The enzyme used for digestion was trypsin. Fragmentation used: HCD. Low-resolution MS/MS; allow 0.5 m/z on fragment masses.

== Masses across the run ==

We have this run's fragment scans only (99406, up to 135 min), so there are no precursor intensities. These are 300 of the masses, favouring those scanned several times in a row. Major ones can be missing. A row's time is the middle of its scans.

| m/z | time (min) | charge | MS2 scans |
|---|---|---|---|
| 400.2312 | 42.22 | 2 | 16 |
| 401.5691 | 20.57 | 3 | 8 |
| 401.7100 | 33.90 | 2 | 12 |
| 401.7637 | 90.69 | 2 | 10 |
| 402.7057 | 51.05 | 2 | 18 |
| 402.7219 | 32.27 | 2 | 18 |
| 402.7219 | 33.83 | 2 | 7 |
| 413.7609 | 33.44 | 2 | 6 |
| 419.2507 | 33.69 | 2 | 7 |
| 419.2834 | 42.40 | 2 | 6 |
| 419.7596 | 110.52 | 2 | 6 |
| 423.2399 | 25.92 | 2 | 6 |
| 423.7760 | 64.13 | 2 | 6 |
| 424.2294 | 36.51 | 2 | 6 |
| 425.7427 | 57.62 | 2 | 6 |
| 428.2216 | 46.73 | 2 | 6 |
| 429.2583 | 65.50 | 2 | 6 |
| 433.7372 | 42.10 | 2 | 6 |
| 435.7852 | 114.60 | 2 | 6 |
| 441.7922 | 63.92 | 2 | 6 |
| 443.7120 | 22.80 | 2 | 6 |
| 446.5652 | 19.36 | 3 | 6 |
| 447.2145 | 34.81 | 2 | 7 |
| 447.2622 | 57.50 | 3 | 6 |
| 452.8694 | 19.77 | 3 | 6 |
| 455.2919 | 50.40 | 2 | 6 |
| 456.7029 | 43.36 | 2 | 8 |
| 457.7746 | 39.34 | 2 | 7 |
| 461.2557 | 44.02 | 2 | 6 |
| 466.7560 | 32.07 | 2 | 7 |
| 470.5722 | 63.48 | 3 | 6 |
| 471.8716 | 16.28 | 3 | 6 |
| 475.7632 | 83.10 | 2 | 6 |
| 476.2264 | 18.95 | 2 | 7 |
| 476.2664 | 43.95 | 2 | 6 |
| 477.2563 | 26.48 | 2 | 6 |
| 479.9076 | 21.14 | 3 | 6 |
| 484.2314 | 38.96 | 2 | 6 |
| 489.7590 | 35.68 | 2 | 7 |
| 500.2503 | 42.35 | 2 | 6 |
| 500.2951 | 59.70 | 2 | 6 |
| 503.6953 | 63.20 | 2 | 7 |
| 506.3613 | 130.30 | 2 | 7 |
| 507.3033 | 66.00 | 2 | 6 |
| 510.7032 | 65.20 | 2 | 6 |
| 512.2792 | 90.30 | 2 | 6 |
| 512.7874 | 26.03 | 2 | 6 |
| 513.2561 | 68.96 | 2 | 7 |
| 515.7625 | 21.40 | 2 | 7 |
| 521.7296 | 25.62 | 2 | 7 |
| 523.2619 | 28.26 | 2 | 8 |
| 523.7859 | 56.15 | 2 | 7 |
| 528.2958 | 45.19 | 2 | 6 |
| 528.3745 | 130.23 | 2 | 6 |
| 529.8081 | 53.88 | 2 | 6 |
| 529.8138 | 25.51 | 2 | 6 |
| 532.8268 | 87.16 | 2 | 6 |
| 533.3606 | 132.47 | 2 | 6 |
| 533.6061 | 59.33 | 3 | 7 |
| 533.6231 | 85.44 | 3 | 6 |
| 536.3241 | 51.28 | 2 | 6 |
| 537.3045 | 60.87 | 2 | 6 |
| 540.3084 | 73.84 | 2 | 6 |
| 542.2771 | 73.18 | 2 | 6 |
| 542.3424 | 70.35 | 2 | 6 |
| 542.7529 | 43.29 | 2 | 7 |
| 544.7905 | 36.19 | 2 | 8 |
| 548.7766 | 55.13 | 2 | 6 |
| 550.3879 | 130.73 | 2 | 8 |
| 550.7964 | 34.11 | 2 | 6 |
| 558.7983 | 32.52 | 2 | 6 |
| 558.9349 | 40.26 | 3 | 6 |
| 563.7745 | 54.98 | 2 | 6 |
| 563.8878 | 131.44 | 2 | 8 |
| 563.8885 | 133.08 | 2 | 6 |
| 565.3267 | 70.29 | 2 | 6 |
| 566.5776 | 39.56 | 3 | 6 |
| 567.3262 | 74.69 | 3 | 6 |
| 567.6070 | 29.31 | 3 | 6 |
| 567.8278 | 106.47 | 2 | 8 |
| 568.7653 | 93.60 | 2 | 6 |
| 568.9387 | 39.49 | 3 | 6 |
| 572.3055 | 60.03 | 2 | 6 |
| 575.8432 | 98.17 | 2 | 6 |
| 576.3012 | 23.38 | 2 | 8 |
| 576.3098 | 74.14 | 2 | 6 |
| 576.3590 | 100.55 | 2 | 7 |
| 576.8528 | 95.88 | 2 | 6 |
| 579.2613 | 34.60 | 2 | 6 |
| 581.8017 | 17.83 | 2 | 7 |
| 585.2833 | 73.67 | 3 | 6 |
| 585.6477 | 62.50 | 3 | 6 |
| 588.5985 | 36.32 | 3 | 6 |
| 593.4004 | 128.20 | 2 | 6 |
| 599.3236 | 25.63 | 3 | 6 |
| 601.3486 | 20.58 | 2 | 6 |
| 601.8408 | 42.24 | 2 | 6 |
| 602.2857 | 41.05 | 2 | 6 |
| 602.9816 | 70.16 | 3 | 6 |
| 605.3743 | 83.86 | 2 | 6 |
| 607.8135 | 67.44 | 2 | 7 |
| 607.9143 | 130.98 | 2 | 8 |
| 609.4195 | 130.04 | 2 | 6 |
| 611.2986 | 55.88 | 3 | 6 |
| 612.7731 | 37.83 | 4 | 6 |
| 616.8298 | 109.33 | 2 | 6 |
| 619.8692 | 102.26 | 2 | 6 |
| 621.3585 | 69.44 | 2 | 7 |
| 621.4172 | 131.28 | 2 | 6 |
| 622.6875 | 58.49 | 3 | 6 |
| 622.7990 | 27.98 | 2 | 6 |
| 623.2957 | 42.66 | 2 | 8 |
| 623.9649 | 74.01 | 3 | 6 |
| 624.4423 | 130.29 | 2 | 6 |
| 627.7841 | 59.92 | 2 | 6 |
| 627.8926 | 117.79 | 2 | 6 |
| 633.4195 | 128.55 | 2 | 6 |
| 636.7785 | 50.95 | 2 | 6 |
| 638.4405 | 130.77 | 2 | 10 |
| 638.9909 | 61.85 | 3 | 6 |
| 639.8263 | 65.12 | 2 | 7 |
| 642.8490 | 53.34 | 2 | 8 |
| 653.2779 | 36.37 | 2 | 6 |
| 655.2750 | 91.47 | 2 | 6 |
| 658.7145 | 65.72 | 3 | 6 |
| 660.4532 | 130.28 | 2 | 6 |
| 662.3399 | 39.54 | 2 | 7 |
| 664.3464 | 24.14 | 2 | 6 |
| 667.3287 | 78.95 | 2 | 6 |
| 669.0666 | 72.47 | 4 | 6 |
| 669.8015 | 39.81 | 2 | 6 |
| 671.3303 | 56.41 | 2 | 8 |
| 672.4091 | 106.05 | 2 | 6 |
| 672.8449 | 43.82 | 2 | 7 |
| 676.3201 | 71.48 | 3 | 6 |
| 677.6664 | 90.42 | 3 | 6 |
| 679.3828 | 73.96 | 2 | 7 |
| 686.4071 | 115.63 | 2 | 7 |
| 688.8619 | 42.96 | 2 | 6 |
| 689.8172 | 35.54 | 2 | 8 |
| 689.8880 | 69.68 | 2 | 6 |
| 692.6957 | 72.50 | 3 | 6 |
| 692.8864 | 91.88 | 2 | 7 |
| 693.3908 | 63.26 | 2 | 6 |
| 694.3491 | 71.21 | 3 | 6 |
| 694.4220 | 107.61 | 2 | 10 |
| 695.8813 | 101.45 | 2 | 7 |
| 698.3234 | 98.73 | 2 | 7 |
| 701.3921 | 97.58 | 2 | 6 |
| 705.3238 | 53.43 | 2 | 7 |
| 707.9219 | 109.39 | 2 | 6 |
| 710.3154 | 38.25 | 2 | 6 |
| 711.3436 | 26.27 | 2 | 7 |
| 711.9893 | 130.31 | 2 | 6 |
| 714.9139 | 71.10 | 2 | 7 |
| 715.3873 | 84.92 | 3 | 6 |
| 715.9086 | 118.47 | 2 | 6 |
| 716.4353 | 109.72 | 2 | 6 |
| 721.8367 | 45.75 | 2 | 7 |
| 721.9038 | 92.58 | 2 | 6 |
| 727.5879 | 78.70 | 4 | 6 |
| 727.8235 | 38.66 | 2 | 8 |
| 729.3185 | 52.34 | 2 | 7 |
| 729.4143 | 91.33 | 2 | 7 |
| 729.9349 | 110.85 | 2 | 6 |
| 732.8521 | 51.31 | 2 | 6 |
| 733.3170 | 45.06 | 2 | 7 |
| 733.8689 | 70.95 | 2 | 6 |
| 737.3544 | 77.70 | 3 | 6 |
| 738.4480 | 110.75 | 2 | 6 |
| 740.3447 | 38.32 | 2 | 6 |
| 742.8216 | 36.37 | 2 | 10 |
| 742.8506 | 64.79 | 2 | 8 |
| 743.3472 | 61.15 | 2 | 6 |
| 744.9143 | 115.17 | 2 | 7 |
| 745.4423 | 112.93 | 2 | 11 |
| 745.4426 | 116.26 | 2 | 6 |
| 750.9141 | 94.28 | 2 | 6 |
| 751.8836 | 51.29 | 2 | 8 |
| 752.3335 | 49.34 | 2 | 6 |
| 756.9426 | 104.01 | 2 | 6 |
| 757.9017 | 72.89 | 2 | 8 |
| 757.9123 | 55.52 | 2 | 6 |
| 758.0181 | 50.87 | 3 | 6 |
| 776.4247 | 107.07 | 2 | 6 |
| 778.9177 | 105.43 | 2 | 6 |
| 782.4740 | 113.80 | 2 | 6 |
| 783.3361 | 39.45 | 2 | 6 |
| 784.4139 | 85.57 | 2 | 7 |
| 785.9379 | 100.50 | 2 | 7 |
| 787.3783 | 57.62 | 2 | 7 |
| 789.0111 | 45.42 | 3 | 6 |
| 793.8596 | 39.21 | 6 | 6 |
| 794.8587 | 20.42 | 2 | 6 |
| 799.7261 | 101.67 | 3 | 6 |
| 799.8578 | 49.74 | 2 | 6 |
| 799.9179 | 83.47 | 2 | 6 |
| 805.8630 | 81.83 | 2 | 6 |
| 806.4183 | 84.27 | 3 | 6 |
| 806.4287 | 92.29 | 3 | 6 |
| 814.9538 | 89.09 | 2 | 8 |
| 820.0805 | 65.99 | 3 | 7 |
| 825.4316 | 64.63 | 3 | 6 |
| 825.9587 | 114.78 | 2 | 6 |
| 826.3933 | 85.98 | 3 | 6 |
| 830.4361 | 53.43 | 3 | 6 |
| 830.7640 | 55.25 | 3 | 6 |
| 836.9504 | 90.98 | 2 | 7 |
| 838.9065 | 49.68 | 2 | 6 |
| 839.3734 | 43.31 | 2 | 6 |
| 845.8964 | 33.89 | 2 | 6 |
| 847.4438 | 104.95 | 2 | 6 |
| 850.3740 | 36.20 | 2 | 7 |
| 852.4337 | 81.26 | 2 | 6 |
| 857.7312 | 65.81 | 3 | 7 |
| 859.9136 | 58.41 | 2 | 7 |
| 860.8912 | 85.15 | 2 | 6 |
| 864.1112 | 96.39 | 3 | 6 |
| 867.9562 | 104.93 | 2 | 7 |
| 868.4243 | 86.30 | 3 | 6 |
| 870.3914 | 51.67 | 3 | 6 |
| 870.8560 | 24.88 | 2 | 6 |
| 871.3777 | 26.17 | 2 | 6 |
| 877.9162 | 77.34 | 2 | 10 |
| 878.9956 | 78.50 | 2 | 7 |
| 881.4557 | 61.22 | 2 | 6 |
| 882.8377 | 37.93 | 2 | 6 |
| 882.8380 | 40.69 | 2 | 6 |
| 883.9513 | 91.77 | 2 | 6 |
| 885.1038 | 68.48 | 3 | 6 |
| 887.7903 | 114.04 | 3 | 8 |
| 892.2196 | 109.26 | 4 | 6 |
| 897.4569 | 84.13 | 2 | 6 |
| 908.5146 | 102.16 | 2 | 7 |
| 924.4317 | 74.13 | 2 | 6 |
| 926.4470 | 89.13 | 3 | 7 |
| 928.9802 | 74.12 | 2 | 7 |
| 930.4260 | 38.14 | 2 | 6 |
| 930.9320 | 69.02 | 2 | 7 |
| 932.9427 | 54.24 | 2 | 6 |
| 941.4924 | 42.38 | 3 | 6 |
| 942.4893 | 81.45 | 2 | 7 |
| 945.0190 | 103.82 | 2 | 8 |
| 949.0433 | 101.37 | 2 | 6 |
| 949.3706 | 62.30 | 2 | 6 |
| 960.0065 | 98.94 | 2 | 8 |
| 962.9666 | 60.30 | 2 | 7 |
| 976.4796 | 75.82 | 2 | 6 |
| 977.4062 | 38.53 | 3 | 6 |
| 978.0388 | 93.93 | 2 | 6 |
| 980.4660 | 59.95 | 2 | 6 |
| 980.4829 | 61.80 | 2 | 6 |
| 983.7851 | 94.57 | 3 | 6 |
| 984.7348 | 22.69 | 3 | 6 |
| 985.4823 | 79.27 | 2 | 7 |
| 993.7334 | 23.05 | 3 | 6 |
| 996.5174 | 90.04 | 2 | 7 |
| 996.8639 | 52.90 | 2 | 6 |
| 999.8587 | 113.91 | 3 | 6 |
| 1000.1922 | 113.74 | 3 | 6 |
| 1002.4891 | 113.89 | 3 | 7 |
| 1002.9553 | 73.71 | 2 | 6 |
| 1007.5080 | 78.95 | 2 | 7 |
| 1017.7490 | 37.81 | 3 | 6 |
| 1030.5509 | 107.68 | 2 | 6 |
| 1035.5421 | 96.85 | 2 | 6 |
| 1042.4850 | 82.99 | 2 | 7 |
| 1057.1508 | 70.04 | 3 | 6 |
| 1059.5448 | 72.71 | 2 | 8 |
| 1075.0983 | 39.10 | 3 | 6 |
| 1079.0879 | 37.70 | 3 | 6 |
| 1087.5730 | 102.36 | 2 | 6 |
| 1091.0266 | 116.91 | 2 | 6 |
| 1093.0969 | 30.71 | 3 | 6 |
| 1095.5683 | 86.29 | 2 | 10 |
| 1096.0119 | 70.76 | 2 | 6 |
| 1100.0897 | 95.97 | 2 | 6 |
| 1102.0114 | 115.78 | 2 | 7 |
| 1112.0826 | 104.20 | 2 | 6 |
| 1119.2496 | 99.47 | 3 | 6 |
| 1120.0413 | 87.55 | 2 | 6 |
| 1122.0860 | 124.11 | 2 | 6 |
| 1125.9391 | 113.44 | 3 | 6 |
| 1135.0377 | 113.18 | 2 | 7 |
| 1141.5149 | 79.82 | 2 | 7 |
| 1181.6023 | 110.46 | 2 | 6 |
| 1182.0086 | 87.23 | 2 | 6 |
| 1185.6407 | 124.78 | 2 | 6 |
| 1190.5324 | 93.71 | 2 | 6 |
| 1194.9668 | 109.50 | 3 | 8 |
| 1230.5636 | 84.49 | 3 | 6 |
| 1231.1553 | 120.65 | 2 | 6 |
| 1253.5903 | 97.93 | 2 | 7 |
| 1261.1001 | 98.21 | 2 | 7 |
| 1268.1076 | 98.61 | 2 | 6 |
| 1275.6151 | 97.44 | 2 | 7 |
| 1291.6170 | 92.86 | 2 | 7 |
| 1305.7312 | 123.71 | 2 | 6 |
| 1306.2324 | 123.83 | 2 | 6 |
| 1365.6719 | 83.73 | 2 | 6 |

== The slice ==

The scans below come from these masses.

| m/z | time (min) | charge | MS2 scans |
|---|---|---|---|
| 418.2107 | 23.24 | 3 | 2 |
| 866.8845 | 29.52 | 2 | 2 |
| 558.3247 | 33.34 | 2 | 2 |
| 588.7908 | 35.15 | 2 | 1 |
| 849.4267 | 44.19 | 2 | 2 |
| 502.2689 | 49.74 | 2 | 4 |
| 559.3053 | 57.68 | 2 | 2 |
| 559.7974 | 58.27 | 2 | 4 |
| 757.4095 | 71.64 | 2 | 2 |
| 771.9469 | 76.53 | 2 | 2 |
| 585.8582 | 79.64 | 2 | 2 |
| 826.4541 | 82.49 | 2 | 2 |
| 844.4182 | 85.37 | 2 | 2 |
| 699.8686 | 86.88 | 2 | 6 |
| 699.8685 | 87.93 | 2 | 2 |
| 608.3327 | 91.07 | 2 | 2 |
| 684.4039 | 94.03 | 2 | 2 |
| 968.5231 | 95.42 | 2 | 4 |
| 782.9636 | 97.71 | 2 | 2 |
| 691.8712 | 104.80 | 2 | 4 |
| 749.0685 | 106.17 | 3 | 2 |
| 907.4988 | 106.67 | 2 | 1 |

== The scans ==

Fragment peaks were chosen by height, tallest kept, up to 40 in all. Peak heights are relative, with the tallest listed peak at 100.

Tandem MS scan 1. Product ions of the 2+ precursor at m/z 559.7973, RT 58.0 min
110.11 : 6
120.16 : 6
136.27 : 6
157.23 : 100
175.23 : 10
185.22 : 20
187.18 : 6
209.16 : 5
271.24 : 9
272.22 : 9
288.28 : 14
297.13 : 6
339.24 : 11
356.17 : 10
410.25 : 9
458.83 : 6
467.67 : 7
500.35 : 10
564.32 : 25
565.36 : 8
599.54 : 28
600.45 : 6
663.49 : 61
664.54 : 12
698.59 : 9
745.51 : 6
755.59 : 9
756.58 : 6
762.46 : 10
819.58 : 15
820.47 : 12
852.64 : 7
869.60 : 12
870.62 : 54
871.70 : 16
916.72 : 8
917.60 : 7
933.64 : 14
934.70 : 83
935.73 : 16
Best candidate: ALN(+0.98)GVVM(+15.99)ELR 0.98
Assignments: 157.23 a2; 175.23 y1; 185.22 b2; 271.24 y2-NH3; 272.22 a3; 288.28 y2; 339.24 b4-H2O; 410.25 y7^2; 458.83 y8-H2O^2; 564.32 y4; 565.36 y4 M+1; 663.49 y5; 664.54 y5 M+1; 745.51 y6-NH3; 762.46 y6; 819.58 y7; 934.70 y8; 935.73 y8 M+1

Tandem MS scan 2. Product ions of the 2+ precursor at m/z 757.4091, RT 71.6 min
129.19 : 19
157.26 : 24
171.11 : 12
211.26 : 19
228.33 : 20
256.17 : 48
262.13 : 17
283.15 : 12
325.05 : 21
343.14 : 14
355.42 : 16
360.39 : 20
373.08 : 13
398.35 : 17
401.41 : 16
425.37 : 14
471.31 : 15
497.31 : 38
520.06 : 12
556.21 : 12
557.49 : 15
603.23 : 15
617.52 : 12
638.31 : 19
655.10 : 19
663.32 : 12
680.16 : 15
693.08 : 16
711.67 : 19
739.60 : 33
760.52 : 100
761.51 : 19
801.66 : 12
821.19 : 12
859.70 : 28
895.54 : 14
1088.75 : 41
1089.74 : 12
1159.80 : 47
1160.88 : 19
Best candidate: GVVVANDVPGFVANR 0.99
Assignments: 129.19 a2; 157.26 b2; 228.33 a3; 256.17 b3; 355.42 b4; 360.39 y3; 398.35 a5; 760.52 y7; 761.51 y7 M+1; 859.70 y8; 1088.75 y10; 1089.74 y10 M+1; 1159.80 y11; 1160.88 y11 M+1

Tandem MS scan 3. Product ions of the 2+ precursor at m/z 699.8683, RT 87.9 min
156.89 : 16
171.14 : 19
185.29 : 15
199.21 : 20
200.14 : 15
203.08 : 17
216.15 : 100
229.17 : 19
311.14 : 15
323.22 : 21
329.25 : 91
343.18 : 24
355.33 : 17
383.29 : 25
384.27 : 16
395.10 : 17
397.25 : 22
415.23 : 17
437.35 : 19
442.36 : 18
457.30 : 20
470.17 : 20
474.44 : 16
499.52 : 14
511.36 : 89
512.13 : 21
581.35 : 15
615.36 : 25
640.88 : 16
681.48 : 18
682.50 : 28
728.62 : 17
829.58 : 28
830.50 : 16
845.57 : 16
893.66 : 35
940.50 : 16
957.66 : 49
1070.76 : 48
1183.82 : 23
Best candidate: TNLLQTISAM(+15.99)YK 0.99
Assignments: 199.21 b2-NH3; 216.15 b2; 311.14 b3-H2O; 329.25 b3; 415.23 y7^2; 442.36 b4; 457.30 y3; 511.36 y4-NH3; 615.36 y5; 728.62 y6; 829.58 y7; 830.50 y7 M+1; 940.50 y8-NH3; 957.66 y8; 1070.76 y9; 1183.82 y10

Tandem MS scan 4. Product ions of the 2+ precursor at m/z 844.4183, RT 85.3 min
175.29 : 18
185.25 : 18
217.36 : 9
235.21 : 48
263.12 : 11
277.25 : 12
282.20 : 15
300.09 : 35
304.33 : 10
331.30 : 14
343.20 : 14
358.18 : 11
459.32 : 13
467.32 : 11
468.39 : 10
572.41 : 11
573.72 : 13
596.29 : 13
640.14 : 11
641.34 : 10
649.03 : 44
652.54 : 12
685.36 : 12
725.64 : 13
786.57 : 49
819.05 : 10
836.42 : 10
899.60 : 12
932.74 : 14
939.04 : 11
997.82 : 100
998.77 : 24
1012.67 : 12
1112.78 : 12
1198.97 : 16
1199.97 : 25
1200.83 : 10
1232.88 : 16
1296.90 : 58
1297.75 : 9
Best candidate: DFEPSDPSQIIQGVR 0.99
Assignments: 175.29 y1; 235.21 a2; 263.12 b2; 331.30 y3; 459.32 y4; 572.41 y5; 640.14 y12-H2O^2; 649.03 y12^2; 685.36 y6; 997.82 y9; 998.77 y9 M+1; 1112.78 y10; 1199.97 y11; 1200.83 y11 M+1; 1296.90 y12; 1297.75 y12 M+1

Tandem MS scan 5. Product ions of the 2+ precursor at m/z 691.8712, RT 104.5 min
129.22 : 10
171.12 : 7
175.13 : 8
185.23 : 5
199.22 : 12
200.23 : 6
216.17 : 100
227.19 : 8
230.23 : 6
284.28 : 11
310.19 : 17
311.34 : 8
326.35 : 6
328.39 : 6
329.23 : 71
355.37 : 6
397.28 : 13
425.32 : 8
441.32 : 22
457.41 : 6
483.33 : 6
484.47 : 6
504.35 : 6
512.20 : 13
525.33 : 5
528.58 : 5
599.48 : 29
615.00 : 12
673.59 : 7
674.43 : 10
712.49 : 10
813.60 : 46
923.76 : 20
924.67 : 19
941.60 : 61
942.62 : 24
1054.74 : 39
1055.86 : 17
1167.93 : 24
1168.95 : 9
Compared with scan 3, this peptide measures about 15.99 Da lighter. Shared peaks include scan 3's b2 and b3. Moved by the same mass: that scan's y3 to 441.32, y5 to 599.48, y6 to 712.49, y7 to 813.60, y8 to 941.60.
Best candidate: TNLLQTISAMYK 0.99
Assignments: 129.22 y1-H2O; 199.22 b2-NH3; 216.17 b2; 310.19 y2; 329.23 b3; 425.32 b4-NH3; 441.32 y3; 512.20 y4; 599.48 y5; 712.49 y6; 813.60 y7; 941.60 y8; 1054.74 y9; 1055.86 y9 M+1; 1167.93 y10; 1168.95 y10 M+1

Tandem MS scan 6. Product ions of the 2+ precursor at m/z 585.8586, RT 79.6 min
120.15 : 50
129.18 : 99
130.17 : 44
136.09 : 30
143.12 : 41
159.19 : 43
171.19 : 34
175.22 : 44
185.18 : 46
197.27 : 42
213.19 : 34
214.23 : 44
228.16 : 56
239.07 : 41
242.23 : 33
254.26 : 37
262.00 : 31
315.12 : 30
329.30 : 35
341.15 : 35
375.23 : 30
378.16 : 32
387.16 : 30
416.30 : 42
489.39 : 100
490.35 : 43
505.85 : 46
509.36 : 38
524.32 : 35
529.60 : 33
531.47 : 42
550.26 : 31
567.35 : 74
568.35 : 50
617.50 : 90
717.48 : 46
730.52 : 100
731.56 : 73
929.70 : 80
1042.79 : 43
Best candidate: KIDLGDIIGVK 0.90
Assignments: 129.18 y1-H2O; 214.23 a2; 242.23 b2; 329.30 a3; 416.30 y4; 529.60 y5; 929.70 y9; 1042.79 y10

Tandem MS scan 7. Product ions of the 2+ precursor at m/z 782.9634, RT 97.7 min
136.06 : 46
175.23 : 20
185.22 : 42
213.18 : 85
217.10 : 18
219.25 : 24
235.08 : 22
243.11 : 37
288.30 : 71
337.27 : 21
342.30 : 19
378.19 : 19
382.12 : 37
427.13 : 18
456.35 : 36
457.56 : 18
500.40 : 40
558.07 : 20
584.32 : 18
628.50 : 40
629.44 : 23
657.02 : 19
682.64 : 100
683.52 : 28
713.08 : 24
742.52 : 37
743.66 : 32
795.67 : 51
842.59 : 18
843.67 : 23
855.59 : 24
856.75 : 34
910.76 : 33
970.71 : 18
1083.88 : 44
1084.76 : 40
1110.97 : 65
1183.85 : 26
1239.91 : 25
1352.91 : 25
Best candidate: VLLESIDIPEPVIK 0.99
Assignments: 185.22 a2; 213.18 b2; 342.30 y3-NH3; 456.35 y4; 682.64 y6; 683.52 y6 M+1; 795.67 y7; 910.76 y8; 1110.97 y10; 1239.91 y11; 1352.91 y12

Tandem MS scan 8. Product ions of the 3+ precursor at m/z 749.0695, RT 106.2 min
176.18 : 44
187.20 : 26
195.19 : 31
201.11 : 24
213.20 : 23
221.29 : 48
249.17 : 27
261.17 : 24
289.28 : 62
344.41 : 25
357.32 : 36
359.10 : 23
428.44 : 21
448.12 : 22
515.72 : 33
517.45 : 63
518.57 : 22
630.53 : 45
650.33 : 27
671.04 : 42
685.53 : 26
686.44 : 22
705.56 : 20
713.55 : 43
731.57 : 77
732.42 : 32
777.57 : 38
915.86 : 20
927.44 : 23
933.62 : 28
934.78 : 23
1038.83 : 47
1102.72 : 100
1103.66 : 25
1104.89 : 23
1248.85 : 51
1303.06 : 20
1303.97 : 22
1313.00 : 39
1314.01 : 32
Best candidate: FTGSLADKLPLPDLM(+15.99)LIDGGR 0.99
Assignments: 221.29 a2; 249.17 b2; 289.28 y3; 515.72 b10^2; 517.45 y5; 518.57 y5 M+1; 630.53 y6; 713.55 y13^2; 777.57 y7; 927.44 y17^2; 933.62 b9; 1102.72 y10; 1103.66 y10 M+1; 1313.00 y12; 1314.01 y12 M+1

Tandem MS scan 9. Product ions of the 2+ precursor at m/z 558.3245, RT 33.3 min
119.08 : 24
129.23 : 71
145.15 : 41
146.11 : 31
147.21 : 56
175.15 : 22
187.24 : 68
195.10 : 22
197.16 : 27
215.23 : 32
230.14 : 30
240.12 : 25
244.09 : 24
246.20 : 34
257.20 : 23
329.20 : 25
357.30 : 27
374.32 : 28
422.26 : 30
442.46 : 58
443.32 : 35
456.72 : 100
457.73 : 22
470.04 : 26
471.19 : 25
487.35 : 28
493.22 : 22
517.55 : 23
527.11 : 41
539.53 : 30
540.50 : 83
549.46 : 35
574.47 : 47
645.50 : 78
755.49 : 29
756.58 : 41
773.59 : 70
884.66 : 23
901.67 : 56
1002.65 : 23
Best candidate: LTQQASLQVK 0.99
Assignments: 129.23 y1-H2O; 147.21 y1; 187.24 a2; 197.16 b2-H2O; 215.23 b2; 246.20 y2; 357.30 y3-NH3; 374.32 y3; 487.35 y4; 549.46 prec-H2O^2; 574.47 y5; 645.50 y6; 755.49 y7-H2O; 773.59 y7; 884.66 y8-NH3; 901.67 y8; 1002.65 y9

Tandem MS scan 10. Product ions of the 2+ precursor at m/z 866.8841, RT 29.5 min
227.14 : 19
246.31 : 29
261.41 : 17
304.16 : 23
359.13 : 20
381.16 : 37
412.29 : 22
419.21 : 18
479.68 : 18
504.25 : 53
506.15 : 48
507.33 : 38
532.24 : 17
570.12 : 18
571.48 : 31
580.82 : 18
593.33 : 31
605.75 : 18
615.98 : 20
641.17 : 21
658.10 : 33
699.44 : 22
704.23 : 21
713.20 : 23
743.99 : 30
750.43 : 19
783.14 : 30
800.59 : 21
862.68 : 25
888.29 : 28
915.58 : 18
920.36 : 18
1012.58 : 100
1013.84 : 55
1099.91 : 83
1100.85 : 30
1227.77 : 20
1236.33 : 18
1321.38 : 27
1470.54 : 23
Best candidate: TDSDSQSPDTQPEVAR 0.99
Assignments: 246.31 y2; 304.16 b3; 419.21 b4; 506.15 b5; 571.48 y5; 658.10 y12^2; 699.44 y6; 704.23 b7-NH3; 800.59 y7; 915.58 y8; 1012.58 y9; 1099.91 y10; 1100.85 y10 M+1; 1227.77 y11; 1470.54 b14-NH3

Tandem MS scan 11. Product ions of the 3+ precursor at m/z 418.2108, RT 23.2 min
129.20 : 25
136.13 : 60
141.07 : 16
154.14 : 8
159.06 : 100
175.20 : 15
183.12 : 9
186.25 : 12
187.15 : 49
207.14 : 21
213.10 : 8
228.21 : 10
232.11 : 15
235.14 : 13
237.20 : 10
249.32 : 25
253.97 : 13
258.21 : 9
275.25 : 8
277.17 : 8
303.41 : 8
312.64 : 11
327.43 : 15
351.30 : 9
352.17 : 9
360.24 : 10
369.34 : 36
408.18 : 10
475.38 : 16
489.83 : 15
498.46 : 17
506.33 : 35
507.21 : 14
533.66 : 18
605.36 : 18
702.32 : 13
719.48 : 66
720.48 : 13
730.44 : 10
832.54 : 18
Best candidate: DAAYINVHHGR 0.99
Assignments: 136.13 imm Y; 159.06 a2; 175.20 y1; 187.15 b2; 232.11 y2; 258.21 b3; 303.41 y5^2; 351.30 y3-H2O; 360.24 y6^2; 369.34 y3; 498.46 y8^2; 506.33 y4; 507.21 y4 M+1; 605.36 y5; 719.48 y6; 720.48 y6 M+1; 832.54 y7

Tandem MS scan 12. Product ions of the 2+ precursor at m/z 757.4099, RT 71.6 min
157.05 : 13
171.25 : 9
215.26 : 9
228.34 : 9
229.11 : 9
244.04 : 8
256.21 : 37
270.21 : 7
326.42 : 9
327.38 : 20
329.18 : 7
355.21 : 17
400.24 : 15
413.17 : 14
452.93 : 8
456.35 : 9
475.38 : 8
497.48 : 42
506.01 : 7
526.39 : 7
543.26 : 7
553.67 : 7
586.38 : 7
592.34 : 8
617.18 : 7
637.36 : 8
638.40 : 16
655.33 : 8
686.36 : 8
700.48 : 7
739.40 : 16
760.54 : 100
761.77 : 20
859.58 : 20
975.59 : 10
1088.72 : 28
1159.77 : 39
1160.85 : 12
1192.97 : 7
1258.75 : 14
The same precursor as scan 2 and at about the same time. Recurring here: that scan's b2, b3, b4, y7, y8, y10 and y11.
Best candidate: GVVVANDVPGFVANR 0.90
Assignments: 157.05 b2; 228.34 a3; 256.21 b3; 327.38 a4; 355.21 b4; 637.36 b7-H2O; 638.40 b7-NH3; 655.33 b7; 760.54 y7; 859.58 y8; 1088.72 y10; 1159.77 y11; 1160.85 y11 M+1; 1258.75 y12

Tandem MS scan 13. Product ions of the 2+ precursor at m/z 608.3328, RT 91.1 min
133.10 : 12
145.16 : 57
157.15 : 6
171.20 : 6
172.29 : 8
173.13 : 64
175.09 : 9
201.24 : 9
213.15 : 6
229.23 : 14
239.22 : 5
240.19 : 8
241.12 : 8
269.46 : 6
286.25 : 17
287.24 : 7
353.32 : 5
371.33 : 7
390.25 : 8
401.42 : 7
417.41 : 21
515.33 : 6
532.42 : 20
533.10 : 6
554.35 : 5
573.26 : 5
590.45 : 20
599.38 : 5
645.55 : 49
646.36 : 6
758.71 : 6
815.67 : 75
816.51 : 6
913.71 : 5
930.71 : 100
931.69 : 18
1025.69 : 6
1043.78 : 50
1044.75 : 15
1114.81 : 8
Best candidate: TALDGLLDIER 0.99
Assignments: 145.16 a2; 173.13 b2; 286.25 b3 or y2-H2O; 401.42 b4; 417.41 y3; 515.33 y4-NH3; 532.42 y4; 645.55 y5; 646.36 y5 M+1; 758.71 y6; 815.67 y7; 816.51 y7 M+1; 913.71 y8-NH3; 930.71 y8; 931.69 y8 M+1; 1025.69 y9-H2O; 1043.78 y9; 1044.75 y9 M+1; 1114.81 y10

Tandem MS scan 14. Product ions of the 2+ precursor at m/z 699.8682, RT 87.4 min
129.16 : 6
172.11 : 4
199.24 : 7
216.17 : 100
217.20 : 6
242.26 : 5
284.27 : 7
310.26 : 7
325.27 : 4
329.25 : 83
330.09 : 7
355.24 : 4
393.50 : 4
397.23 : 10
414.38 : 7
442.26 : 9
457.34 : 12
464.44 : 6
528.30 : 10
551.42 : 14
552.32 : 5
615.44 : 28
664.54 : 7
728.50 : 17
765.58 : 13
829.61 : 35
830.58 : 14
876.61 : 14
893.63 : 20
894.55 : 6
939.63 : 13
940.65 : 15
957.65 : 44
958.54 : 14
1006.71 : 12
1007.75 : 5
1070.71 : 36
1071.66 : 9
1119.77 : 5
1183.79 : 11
Same precursor as scan 3. The peaks in common include that scan's b4, y3, y5, y6, y7, y8, y9 and y10.
Best candidate: TNLLQTISAM(+15.99)YK 0.99
Assignments: 129.16 y1-H2O; 199.24 b2-NH3; 216.17 b2; 310.26 y2; 329.25 b3; 414.38 a4; 442.26 b4; 457.34 y3; 528.30 y4; 615.44 y5; 728.50 y6; 829.61 y7; 830.58 y7 M+1; 939.63 y8-H2O; 940.65 y8-NH3; 957.65 y8; 958.54 y8 M+1; 1070.71 y9; 1183.79 y10

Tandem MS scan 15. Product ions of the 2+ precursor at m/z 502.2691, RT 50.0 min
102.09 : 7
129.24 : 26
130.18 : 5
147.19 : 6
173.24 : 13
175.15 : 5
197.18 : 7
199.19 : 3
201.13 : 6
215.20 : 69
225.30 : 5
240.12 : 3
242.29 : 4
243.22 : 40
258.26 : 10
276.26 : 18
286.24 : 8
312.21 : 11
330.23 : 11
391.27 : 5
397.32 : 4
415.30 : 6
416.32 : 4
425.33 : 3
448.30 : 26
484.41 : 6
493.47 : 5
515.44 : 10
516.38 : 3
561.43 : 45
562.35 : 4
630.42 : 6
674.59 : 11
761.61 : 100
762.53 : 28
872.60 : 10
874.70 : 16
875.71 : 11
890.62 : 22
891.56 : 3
Best candidate: LESILGDEK 0.99
Assignments: 129.24 y1-H2O; 147.19 y1; 215.20 a2; 225.30 b2-H2O; 243.22 b2; 258.26 y2-H2O; 276.26 y2; 312.21 b3-H2O; 330.23 b3; 391.27 y3; 415.30 a4; 425.33 b4-H2O; 448.30 y4; 493.47 prec-H2O^2; 561.43 y5; 562.35 y5 M+1; 674.59 y6; 761.61 y7; 762.53 y7 M+1; 872.60 y8-H2O; 890.62 y8; 891.56 y8 M+1

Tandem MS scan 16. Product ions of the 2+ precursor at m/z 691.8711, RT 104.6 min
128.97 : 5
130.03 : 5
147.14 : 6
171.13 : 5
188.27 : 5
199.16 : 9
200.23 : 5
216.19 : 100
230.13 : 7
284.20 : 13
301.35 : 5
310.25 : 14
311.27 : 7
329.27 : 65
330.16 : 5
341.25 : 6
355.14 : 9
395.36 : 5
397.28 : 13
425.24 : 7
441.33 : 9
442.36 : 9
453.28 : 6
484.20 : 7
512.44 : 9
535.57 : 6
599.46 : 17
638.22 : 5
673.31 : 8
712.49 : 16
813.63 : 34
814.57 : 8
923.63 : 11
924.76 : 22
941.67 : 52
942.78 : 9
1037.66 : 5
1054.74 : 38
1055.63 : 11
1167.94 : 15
The same precursor as scan 5 and at about the same time. Recurring here: that scan's y3, y4, y5, y6, y7, y8, y9 and y10.
Best candidate: TNLLQTISAMYK 0.99
Assignments: 147.14 y1; 188.27 a2; 199.16 b2-NH3; 216.19 b2; 301.35 a3; 310.25 y2; 329.27 b3; 425.24 b4-NH3; 441.33 y3; 512.44 y4; 599.46 y5; 712.49 y6; 813.63 y7; 814.57 y7 M+1; 923.63 y8-H2O; 924.76 b9-H2O; 941.67 y8; 1037.66 y9-NH3; 1054.74 y9; 1167.94 y10

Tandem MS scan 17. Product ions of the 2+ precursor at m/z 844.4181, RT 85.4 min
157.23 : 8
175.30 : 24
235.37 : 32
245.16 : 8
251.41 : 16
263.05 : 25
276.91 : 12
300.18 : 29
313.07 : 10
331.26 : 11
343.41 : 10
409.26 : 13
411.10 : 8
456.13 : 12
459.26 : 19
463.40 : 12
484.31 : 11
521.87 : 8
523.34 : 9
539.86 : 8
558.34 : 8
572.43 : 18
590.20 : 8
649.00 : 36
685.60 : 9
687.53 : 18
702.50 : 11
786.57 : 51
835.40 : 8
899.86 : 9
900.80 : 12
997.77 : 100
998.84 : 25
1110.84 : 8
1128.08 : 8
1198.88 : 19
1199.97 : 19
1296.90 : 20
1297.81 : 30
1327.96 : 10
The same precursor as scan 4 and at about the same time. Shared peaks include that scan's y1, y3, y4, y5, y6, y9, y12 and y12^2.
Best candidate: DFEPSDPSQIIQGVR 0.99
Assignments: 157.23 y1-H2O; 175.30 y1; 235.37 a2; 245.16 b2-H2O; 263.05 b2; 331.26 y3; 459.26 y4; 558.34 b5-H2O; 572.43 y5; 649.00 y12^2; 685.60 y6; 835.40 prec-H2O^2; 900.80 y8; 997.77 y9; 998.84 y9 M+1; 1296.90 y12

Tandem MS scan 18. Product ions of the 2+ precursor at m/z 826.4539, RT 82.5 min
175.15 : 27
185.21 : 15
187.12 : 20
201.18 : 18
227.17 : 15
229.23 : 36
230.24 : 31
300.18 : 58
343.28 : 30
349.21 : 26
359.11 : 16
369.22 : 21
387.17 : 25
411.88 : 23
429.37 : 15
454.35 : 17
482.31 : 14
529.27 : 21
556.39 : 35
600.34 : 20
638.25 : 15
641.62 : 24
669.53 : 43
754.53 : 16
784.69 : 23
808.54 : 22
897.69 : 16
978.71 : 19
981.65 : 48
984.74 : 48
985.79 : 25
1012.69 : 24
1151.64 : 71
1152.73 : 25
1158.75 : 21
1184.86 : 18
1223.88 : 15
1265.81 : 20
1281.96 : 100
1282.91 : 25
Best candidate: VEAAPSISIDLPVNAR 0.99
Assignments: 175.15 y1; 201.18 a2; 229.23 b2; 300.18 b3; 343.28 a4 or y3-NH3; 556.39 y5; 641.62 y12^2; 669.53 y6; 784.69 y7; 897.69 y8; 984.74 y9; 985.79 y9 M+1; 1184.86 y11; 1281.96 y12; 1282.91 y12 M+1

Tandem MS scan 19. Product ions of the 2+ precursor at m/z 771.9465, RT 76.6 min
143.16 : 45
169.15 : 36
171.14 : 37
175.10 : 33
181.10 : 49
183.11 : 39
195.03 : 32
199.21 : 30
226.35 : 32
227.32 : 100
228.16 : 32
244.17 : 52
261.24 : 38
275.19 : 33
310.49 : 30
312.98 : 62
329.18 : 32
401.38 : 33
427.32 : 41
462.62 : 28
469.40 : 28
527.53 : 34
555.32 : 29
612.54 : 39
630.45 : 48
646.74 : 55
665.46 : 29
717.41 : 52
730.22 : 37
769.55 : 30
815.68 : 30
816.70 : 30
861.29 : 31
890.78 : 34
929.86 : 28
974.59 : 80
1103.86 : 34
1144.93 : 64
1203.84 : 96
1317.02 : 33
Best candidate: ILITGATGGIGLETAR 0.90
Assignments: 175.10 y1; 199.21 a2; 227.32 b2; 646.74 y6; 974.59 y10; 1203.84 y13; 1317.02 y14

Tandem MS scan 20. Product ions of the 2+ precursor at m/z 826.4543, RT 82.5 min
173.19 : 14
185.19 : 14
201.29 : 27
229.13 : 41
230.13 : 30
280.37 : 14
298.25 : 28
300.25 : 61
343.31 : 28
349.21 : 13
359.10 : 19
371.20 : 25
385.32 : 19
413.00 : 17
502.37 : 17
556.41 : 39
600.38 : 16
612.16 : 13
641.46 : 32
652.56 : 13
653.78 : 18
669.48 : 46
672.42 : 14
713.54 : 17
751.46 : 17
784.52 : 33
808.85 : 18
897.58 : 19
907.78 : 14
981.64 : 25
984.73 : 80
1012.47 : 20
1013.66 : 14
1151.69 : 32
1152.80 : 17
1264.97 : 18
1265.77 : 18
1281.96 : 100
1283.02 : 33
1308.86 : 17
Same precursor as scan 18 and at about the same time. The peaks in common include scan 18's b3, y5, y6, y7, y8, y9, y12 and y12^2.
Best candidate: VEAAPSISIDLPVNAR 0.99
Assignments: 201.29 a2; 229.13 b2; 300.25 b3; 343.31 a4; 371.20 b4; 556.41 y5; 641.46 y12^2; 669.48 y6; 784.52 y7; 897.58 y8; 984.73 y9; 1281.96 y12; 1283.02 y12 M+1

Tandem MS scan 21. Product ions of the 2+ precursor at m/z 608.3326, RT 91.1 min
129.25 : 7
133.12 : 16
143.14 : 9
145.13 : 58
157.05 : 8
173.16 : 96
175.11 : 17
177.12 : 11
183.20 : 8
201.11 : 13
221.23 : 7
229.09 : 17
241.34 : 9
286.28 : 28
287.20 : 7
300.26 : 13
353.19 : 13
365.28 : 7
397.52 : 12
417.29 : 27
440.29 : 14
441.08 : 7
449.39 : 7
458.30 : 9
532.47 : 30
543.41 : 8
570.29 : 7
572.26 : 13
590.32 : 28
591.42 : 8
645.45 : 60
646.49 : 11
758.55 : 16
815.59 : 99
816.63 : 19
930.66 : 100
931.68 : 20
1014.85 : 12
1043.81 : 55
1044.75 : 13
Same precursor as scan 13 and at about the same time. Recurring here: scan 13's b2, y3, y4, y5, y6, y7, y8 and y9.
Best candidate: TALDGLLDIER 0.99
Assignments: 145.13 a2; 173.16 b2; 175.11 y1; 286.28 b3; 417.29 y3; 440.29 b5-H2O; 458.30 b5; 532.47 y4; 543.41 a6; 645.45 y5; 646.49 y5 M+1; 758.55 y6; 815.59 y7; 816.63 y7 M+1; 930.66 y8; 931.68 y8 M+1; 1043.81 y9; 1044.75 y9 M+1

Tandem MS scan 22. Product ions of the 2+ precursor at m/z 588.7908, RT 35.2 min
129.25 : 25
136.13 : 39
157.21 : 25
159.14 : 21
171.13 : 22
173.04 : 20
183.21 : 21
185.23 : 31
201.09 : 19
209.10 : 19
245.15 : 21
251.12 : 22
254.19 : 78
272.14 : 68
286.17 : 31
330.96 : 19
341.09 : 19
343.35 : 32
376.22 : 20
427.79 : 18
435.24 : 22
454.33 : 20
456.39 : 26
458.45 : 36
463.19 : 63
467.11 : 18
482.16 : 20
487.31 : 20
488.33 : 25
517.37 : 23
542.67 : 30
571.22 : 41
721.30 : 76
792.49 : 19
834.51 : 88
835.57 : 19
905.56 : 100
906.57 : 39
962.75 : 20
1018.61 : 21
Best candidate: ASLALEESNDK 0.99
Assignments: 129.25 y1-H2O; 159.14 b2; 245.15 y2-NH3; 254.19 b3-H2O; 272.14 b3; 343.35 b4; 376.22 y3; 456.39 b5; 463.19 y4; 721.30 y6; 834.51 y7; 835.57 y7 M+1; 905.56 y8; 906.57 y8 M+1; 1018.61 y9

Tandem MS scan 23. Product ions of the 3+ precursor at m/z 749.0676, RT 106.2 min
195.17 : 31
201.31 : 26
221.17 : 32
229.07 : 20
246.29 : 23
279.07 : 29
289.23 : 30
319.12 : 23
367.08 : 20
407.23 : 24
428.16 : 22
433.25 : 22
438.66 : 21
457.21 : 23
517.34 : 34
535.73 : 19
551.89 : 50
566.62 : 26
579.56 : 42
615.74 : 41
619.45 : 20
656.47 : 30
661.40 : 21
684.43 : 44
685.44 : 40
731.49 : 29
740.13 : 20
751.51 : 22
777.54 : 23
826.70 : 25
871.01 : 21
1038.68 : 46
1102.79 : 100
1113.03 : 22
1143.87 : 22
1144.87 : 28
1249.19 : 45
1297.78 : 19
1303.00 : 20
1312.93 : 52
Same precursor as scan 8 and at about the same time. Recurring here: scan 8's y3, y5, y7, y10 and y12.
Best candidate: FTGSLADKLPLPDLM(+15.99)LIDGGR 0.90
Assignments: 221.17 a2; 289.23 y3; 517.34 y5; 551.89 y10^2; 777.54 y7; 1102.79 y10; 1143.87 b11; 1312.93 y12

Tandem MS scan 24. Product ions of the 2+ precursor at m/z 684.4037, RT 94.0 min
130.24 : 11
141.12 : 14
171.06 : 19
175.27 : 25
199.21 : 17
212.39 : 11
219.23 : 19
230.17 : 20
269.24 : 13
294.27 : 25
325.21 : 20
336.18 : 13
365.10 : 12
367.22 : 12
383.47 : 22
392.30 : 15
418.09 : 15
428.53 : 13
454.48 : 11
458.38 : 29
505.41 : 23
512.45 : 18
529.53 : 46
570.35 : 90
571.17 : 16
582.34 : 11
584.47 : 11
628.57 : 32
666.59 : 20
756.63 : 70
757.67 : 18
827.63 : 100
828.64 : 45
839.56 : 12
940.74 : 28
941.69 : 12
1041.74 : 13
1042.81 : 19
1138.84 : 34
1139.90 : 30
Best candidate: ASAPTLAQVAGLIR 0.99
Assignments: 141.12 b2-H2O; 175.27 y1; 230.17 b3; 383.47 y3-H2O; 458.38 y4; 512.45 y5-NH3 or y10-H2O^2; 529.53 y5; 584.47 a7; 628.57 y6; 756.63 y7; 757.67 y7 M+1; 827.63 y8; 828.64 y8 M+1; 839.56 b9; 940.74 y9; 941.69 y9 M+1; 1041.74 y10; 1138.84 y11; 1139.90 y11 M+1

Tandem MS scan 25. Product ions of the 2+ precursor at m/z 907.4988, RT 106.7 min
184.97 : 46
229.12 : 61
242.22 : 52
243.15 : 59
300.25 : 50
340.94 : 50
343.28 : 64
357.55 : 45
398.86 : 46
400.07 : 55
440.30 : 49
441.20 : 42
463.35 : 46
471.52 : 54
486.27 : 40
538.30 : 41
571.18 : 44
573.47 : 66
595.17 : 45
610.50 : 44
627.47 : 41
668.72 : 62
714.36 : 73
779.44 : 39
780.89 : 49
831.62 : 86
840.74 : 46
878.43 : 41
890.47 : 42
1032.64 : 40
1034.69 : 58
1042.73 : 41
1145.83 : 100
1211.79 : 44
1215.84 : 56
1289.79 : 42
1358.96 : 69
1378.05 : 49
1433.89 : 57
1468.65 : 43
Best candidate: no reliable match

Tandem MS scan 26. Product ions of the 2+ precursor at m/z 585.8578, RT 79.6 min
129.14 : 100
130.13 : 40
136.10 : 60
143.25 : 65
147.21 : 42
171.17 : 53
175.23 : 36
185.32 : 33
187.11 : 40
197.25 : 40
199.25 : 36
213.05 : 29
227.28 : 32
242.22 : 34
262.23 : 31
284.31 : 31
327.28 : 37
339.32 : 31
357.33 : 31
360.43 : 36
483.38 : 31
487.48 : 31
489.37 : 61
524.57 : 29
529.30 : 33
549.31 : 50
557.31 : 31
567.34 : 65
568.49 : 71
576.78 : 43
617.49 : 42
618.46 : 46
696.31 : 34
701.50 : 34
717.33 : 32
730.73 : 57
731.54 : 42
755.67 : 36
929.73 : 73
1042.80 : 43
The same precursor as scan 6 and at about the same time. Recurring here: that scan's b2, y5, y9 and y10.
Best candidate: KIDLGDIIGVK 0.99
Assignments: 147.21 y1; 242.22 b2; 339.32 b3-H2O; 357.33 b3; 529.30 y5; 576.78 prec-H2O^2; 701.50 y7; 755.67 b7; 929.73 y9; 1042.80 y10

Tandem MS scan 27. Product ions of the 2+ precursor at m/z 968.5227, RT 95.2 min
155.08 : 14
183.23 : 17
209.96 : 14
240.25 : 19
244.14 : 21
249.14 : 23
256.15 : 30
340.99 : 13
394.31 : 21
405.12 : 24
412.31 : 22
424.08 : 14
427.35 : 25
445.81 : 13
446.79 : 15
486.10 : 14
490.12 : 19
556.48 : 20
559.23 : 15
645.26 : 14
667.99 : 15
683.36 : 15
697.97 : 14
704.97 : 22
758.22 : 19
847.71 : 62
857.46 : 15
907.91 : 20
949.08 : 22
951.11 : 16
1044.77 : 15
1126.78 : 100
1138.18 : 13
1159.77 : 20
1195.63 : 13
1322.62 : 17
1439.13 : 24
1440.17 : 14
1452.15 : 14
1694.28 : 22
Best candidate: LEPGTPSQPIGLDTLLER 0.60
Assignments: 847.71 y16^2; 907.91 b9; 1126.78 y10; 1439.13 y13; 1440.17 y13 M+1; 1694.28 y16

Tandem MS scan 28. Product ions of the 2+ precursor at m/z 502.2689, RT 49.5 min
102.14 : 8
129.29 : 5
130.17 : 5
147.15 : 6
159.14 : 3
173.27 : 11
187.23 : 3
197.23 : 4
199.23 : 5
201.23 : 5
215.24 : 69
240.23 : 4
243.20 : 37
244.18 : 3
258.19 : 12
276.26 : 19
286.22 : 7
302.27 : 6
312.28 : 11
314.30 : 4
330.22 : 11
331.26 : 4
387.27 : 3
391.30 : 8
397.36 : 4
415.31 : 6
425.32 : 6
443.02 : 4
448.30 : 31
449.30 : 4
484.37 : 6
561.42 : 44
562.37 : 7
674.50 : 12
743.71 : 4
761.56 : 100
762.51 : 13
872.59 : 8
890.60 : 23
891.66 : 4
The same precursor as scan 15. The peaks in common include that scan's y1, y2, y3, y4, y5, y6, y7 and y8.
Best candidate: LESILGDEK 0.99
Assignments: 129.29 y1-H2O; 147.15 y1; 215.24 a2; 243.20 b2; 258.19 y2-H2O; 276.26 y2; 302.27 a3; 312.28 b3-H2O; 330.22 b3; 391.30 y3; 415.31 a4; 425.32 b4-H2O; 448.30 y4; 449.30 y4 M+1; 561.42 y5; 562.37 y5 M+1; 674.50 y6; 761.56 y7; 762.51 y7 M+1; 872.59 y8-H2O; 890.60 y8; 891.66 y8 M+1

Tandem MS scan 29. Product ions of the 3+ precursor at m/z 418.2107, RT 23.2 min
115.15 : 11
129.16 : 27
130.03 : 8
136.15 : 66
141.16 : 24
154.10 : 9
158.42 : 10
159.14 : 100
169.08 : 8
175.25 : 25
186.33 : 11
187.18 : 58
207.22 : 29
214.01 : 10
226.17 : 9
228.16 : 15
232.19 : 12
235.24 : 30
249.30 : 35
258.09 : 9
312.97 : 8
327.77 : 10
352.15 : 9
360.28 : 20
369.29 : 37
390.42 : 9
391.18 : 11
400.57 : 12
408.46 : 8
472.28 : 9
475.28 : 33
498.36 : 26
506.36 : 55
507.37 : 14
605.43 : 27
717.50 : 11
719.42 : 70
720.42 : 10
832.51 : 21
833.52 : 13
The same precursor as scan 11 and at about the same time. The peaks in common include that scan's y1, y2, y3, y4, y5, y6, y7 and y8^2.
Best candidate: DAAYINVHHGR 0.99
Assignments: 136.15 imm Y; 159.14 a2; 169.08 b2-H2O; 175.25 y1; 187.18 b2; 232.19 y2; 258.09 b3; 360.28 y6^2 or b10^3; 369.29 y3; 498.36 y8^2; 506.36 y4; 507.37 y4 M+1; 605.43 y5; 719.42 y6; 720.42 y6 M+1; 832.51 y7; 833.52 y7 M+1

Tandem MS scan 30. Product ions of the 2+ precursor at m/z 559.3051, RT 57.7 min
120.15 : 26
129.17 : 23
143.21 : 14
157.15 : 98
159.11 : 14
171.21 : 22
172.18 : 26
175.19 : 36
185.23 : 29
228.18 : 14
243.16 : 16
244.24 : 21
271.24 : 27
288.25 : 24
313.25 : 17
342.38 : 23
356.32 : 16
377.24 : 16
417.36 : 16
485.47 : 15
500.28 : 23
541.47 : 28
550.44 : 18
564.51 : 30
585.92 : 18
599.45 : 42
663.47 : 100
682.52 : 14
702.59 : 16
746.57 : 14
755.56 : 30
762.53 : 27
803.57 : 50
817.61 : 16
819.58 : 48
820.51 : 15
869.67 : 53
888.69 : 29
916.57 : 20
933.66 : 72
Relative to scan 1, the neutral mass is about 0.98 Da lighter. The peaks in common include that scan's b2, y1, y2, y4, y5, y6 and y7.
Best candidate: ALNGVVM(+15.99)ELR 0.99
Assignments: 157.15 a2; 175.19 y1; 185.23 b2; 271.24 a3 or y2-NH3; 288.25 y2; 356.32 b4; 417.36 y3; 550.44 prec-H2O^2; 564.51 y4; 663.47 y5; 762.53 y6; 819.58 y7; 820.51 y7 M+1; 916.57 y8-NH3; 933.66 y8

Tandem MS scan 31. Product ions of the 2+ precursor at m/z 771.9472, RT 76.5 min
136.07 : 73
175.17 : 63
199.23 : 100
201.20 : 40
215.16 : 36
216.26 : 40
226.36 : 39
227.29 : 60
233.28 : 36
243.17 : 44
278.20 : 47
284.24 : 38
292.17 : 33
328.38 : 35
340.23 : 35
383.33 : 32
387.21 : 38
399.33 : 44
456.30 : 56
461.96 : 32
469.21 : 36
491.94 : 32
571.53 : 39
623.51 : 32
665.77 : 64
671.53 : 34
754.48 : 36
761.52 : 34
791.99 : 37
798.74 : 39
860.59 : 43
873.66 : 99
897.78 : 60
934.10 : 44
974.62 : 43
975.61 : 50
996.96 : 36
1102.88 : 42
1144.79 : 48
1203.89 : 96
The same precursor as scan 19 and at about the same time. Shared peaks include that scan's b2, y1, y10 and y13.
Best candidate: ILITGATGGIGLETAR 0.90
Assignments: 175.17 y1; 199.23 a2; 227.29 b2; 340.23 b3; 873.66 y9; 897.78 b10; 974.62 y10; 1102.88 y12; 1203.89 y13

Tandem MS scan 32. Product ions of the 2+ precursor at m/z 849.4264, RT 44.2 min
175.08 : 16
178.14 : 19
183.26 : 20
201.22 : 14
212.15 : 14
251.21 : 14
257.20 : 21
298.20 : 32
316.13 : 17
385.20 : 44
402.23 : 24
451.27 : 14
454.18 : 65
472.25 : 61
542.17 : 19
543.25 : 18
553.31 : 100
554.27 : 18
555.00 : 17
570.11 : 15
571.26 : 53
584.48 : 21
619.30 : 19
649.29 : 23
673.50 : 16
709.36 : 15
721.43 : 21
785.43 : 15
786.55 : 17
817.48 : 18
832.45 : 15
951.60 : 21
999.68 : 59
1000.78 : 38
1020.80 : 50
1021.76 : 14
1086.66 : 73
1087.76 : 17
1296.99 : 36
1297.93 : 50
Best candidate: TNADPISPTQQEAVAR 0.90
Assignments: 175.08 y1; 385.20 b4-NH3; 402.23 b4; 584.48 a6; 649.29 y12^2; 673.50 y6; 999.68 y9; 1000.78 y9 M+1; 1086.66 y10; 1087.76 y10 M+1; 1296.99 y12

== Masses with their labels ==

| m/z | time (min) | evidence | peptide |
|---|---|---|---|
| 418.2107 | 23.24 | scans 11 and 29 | DAAYINVHHGR |
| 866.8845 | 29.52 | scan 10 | TDSDSQSPDTQPEVAR |
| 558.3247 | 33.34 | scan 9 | LTQQASLQVK |
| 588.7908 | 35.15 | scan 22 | ASLALEESNDK |
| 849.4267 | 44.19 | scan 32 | TNADPISPTQQEAVAR |
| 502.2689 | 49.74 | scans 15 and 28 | LESILGDEK |
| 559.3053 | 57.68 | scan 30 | ALNGVVM(+15.99)ELR |
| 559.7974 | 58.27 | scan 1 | ALN(+0.98)GVVM(+15.99)ELR |
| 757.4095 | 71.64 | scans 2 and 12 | GVVVANDVPGFVANR |
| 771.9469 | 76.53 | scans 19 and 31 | ILITGATGGIGLETAR |
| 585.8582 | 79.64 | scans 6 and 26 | KIDLGDIIGVK |
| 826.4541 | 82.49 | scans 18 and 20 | VEAAPSISIDLPVNAR |
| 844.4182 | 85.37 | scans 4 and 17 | DFEPSDPSQIIQGVR |
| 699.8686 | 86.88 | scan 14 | TNLLQTISAM(+15.99)YK |
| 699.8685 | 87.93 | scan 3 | TNLLQTISAM(+15.99)YK |
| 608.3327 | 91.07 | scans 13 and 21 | TALDGLLDIER |
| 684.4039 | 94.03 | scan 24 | ASAPTLAQVAGLIR |
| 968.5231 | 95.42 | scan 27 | LEPGTPSQPIGLDTLLER (uncertain) |
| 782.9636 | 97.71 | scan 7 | VLLESIDIPEPVIK |
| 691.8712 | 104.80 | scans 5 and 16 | TNLLQTISAMYK |
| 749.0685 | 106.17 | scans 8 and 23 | FTGSLADKLPLPDLM(+15.99)LIDGGR |
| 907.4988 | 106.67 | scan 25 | unassigned |